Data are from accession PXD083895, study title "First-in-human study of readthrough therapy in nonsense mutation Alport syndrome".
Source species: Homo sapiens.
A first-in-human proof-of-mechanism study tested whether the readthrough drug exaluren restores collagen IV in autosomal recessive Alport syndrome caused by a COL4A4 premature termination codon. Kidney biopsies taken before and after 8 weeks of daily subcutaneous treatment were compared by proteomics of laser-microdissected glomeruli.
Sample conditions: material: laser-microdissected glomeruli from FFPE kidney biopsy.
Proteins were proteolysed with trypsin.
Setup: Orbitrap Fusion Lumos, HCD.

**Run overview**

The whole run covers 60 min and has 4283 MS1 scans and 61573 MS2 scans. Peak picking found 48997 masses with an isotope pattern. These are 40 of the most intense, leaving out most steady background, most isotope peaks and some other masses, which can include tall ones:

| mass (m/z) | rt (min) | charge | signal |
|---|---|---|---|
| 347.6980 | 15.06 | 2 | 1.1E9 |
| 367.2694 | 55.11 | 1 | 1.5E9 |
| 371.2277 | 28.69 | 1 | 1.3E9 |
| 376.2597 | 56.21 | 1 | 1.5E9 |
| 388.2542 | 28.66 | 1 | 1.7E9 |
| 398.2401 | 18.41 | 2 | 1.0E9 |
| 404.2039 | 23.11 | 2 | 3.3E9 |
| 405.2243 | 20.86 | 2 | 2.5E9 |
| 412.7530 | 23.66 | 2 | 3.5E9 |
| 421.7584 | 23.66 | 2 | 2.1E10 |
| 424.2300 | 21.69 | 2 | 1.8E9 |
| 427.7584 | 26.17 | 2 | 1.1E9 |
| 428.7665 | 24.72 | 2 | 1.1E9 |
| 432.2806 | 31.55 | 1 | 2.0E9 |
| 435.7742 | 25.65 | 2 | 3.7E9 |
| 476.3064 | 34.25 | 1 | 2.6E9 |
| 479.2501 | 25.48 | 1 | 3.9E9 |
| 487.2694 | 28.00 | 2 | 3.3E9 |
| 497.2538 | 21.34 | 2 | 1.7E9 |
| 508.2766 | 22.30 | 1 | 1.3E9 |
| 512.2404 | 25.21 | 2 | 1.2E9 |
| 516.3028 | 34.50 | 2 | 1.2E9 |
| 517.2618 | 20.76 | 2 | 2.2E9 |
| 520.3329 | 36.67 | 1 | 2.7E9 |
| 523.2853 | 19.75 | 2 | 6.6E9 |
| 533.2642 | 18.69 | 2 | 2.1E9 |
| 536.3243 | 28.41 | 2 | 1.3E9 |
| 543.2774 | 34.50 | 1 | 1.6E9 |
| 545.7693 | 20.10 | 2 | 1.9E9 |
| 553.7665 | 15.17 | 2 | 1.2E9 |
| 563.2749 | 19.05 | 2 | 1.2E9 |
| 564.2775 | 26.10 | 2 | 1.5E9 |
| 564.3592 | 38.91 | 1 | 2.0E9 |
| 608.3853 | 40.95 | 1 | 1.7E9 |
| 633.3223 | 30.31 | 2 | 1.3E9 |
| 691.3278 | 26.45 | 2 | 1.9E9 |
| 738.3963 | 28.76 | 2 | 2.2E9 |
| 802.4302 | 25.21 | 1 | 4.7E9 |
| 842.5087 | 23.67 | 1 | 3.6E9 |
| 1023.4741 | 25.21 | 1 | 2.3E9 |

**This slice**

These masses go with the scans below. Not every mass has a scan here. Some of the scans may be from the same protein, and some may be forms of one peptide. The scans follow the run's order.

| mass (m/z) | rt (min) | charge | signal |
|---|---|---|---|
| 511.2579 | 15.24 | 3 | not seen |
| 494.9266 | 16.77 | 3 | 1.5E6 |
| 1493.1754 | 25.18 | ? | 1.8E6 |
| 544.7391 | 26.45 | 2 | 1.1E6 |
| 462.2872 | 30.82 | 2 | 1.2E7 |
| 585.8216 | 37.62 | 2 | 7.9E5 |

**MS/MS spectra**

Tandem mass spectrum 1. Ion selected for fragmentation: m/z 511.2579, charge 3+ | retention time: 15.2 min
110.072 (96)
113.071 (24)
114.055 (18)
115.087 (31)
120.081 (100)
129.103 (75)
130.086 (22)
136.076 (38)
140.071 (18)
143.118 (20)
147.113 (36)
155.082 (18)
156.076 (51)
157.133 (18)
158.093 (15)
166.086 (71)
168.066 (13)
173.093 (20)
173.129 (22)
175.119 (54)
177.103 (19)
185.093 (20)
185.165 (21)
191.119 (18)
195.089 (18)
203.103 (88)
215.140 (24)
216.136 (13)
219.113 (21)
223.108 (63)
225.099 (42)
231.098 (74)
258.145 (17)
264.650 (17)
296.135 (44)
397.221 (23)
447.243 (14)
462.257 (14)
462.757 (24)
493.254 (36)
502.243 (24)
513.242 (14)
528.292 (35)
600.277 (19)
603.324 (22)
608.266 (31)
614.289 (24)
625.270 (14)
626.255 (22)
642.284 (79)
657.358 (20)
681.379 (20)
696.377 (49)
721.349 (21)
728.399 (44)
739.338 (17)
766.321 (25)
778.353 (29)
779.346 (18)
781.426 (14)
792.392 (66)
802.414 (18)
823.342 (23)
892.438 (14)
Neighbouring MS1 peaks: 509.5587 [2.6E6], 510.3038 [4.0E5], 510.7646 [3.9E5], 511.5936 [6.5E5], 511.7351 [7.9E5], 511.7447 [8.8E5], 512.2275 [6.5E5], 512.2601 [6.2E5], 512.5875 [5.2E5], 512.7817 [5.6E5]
ID: RPGDSEPPPAPGAQR 0.90
Protein: Zyxin (ZYX, Q15942)
Annotation: 642.284 is b6, 175.119 is y1, 696.377 is y7, 528.292 is y5, 614.289 is a6, 397.221 is y8 2+, 264.650 is y5 2+, 739.338 is b7, 158.093 is y1-NH3, 513.242 is b5

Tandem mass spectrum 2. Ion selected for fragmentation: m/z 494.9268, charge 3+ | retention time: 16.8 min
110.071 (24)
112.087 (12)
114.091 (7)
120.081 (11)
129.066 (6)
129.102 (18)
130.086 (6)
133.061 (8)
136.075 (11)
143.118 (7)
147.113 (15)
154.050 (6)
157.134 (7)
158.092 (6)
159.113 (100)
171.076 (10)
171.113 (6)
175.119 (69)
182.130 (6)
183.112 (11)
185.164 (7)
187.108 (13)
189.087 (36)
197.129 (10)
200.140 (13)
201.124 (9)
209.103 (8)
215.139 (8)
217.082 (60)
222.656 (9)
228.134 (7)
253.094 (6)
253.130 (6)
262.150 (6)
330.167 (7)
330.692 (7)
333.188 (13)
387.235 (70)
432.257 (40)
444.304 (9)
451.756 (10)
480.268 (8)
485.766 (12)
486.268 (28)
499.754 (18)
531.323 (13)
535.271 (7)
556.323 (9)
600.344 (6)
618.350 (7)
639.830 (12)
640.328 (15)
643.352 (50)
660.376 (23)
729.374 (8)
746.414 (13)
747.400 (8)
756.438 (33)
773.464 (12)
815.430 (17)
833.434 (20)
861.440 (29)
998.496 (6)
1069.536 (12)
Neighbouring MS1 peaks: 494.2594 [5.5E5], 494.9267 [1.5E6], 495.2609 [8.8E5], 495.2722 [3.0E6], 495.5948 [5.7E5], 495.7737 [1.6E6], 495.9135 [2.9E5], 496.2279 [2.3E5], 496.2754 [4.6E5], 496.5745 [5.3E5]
ID: SVQVAHDNTVVASR 0.99
Protein: Secretory phospholipase A2 receptor (PLA2R1, Q13018)
Annotation: 159.113 is a2, 175.119 is y1, 432.257 is y4, 861.440 is y8, 110.071 is Imm-H, 499.754 is y9 2+, 640.328 is y12-NH3 2+, 333.188 is y3, 531.323 is y5, 187.108 is b2, 746.414 is y7, 639.830 is y12-H2O 2+, 112.087 is Imm-R-NH3, 1069.536 is y10, 535.271 is y10 2+, 158.092 is y1-NH3, 998.496 is y9, 262.150 is y2

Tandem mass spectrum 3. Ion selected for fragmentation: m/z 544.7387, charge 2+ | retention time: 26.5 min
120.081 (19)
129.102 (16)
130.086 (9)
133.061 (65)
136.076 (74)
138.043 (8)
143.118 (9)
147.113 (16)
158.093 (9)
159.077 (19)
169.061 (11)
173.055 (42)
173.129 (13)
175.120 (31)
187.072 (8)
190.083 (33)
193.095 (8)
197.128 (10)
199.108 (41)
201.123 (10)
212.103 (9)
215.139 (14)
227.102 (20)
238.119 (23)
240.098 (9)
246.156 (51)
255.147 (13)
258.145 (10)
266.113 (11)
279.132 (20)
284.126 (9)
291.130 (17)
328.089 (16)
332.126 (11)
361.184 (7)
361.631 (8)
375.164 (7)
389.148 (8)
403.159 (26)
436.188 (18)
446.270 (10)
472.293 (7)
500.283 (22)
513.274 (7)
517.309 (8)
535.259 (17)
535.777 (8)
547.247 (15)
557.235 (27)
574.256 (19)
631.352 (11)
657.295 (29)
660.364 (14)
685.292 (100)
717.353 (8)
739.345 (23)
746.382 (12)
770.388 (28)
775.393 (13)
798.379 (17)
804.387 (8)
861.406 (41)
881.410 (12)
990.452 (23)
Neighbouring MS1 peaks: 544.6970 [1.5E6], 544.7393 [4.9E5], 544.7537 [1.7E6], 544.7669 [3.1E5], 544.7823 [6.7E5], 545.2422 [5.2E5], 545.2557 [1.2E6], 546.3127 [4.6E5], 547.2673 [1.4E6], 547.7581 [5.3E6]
ID: EGYGFVC[Carbamidomethyl]EK 0.99
Protein: Secretory phospholipase A2 receptor (PLA2R1, Q13018)
Annotation: 136.076 is Imm-Y, 739.345 is y6, 120.081 is Imm-F, 159.077 is a2, 436.188 is y3, 535.259 is y4, 129.102 is y1-H2O, 147.113 is y1, 169.061 is b2-H2O, 332.126 is b3-H2O, 258.145 is y2-H2O, 130.086 is y1-NH3, 389.148 is b4-H2O, 187.072 is b2

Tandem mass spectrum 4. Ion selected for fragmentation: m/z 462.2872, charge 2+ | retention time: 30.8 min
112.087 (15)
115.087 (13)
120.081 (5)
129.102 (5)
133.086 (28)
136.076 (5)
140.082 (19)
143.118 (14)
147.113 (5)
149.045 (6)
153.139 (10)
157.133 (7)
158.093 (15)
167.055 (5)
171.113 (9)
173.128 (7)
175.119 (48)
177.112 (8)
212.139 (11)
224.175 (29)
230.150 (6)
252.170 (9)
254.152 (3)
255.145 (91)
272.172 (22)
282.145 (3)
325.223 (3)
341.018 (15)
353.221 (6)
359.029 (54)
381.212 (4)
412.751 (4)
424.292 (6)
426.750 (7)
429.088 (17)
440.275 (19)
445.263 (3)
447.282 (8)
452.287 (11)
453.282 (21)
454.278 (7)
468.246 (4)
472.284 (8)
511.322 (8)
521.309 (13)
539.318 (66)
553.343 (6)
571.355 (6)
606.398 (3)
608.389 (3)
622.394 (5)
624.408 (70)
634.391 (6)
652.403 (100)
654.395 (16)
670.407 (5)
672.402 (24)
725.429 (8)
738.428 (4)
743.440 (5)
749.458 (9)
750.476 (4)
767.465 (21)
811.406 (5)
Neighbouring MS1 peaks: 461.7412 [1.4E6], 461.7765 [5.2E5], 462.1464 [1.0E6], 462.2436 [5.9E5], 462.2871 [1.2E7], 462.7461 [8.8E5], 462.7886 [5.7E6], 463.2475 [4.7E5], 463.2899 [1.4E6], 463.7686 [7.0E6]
ID: QPLISLPR 0.75; else something else 0.25
Protein: BMP/retinoic acid-inducible neural-specific protein 3 (BRINP3, Q76B58), if the peptide is right
Annotation: 652.403 is b6, 255.145 is y2-NH3, 624.408 is a6, 539.318 is b5, 175.119 is y1, 272.172 is y2, 453.282 is p-H2O 2+, 112.087 is Imm-R-NH3, 158.093 is y1-NH3, 521.309 is b5-H2O, 452.287 is b4, 749.458 is b7, 511.322 is a5, 472.284 is y4, 454.278 is y4-H2O, 634.391 is b6-H2O, 424.292 is a4

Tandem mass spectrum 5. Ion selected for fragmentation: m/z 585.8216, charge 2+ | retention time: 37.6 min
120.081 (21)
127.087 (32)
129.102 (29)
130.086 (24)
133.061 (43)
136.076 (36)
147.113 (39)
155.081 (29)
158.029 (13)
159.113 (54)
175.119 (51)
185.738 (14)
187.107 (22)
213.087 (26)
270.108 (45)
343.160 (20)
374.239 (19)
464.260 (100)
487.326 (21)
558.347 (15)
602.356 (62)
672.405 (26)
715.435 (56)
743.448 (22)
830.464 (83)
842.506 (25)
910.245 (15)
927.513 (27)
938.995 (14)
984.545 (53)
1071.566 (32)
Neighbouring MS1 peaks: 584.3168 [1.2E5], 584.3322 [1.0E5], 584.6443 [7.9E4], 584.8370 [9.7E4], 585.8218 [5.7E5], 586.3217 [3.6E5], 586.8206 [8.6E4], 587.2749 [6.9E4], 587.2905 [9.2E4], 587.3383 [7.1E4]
ID: VSGPDLDLNLK 0.99
Protein: Neuroblast differentiation-associated protein AHNAK (AHNAK, Q09666)
Annotation: 464.260 is y8 2+, 830.464 is y7, 602.356 is y5, 715.435 is y6, 159.113 is a2, 984.545 is y9, 270.108 is internal GPD, 147.113 is y1, 127.087 is internal GP-CO, 1071.566 is y10, 155.081 is internal GP, 129.102 is y1-H2O, 927.513 is y8, 213.087 is internal PD, 130.086 is y1-NH3, 187.107 is b2, 487.326 is y4, 343.160 is internal DLN, 374.239 is y3

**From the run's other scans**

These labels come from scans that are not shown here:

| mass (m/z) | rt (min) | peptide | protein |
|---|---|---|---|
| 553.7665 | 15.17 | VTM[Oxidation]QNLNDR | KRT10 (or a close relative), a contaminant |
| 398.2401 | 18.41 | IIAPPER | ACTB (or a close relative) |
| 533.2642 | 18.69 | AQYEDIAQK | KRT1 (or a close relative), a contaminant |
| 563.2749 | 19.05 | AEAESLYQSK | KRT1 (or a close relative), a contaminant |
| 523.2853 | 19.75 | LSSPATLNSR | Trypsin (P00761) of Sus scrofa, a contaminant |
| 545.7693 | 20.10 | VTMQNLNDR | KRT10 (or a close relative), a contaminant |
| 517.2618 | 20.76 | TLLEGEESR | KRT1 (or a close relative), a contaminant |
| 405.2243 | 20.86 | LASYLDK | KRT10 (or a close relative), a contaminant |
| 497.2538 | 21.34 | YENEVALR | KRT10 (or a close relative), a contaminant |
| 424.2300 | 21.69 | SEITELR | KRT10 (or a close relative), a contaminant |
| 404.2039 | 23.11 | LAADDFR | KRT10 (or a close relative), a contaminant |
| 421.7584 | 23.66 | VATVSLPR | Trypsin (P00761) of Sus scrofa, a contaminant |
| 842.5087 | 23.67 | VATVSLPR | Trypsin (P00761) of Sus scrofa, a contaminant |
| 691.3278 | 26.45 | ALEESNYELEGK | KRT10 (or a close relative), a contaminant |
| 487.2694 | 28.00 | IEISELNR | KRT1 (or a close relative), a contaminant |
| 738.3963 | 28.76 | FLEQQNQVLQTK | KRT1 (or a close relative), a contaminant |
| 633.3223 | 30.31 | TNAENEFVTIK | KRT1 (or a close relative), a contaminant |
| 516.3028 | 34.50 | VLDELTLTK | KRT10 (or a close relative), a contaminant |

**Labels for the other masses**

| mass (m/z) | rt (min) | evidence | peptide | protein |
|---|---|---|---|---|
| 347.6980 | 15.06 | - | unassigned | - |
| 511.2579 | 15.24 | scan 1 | RPGDSEPPPAPGAQR | ZYX |
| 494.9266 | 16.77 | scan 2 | SVQVAHDNTVVASR | PLA2R1 |
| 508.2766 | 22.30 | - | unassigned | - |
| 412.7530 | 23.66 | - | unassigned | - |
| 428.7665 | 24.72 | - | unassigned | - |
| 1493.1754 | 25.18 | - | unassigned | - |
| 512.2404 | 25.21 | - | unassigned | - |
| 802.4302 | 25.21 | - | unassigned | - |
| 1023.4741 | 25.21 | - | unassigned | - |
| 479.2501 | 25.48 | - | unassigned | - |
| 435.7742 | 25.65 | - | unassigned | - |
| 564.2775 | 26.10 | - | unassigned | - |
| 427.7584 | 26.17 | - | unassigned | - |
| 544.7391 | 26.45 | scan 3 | EGYGFVC[Carbamidomethyl]EK | PLA2R1 |
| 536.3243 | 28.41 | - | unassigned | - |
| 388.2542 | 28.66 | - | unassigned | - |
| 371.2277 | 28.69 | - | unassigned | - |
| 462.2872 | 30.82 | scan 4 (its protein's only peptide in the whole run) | QPLISLPR (uncertain) | BRINP3, if the peptide is right (rests on one peptide) |
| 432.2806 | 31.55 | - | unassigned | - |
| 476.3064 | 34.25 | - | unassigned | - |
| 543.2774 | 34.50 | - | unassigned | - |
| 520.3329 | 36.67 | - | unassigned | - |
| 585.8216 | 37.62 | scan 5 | VSGPDLDLNLK | AHNAK |
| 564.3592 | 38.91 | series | likely a PEG-type polymer or detergent, one of a series with steps of C2H4O | - |
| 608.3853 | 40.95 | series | likely a PEG-type polymer or detergent, one of a series with steps of C2H4O | - |
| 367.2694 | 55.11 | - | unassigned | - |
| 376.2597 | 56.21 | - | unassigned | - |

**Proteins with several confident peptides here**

- Scans 2 and 3: 2 peptides of Secretory phospholipase A2 receptor (PLA2R1, Q13018). These scans cover residues 129-142 and 1090-1098 of its 1463 residues.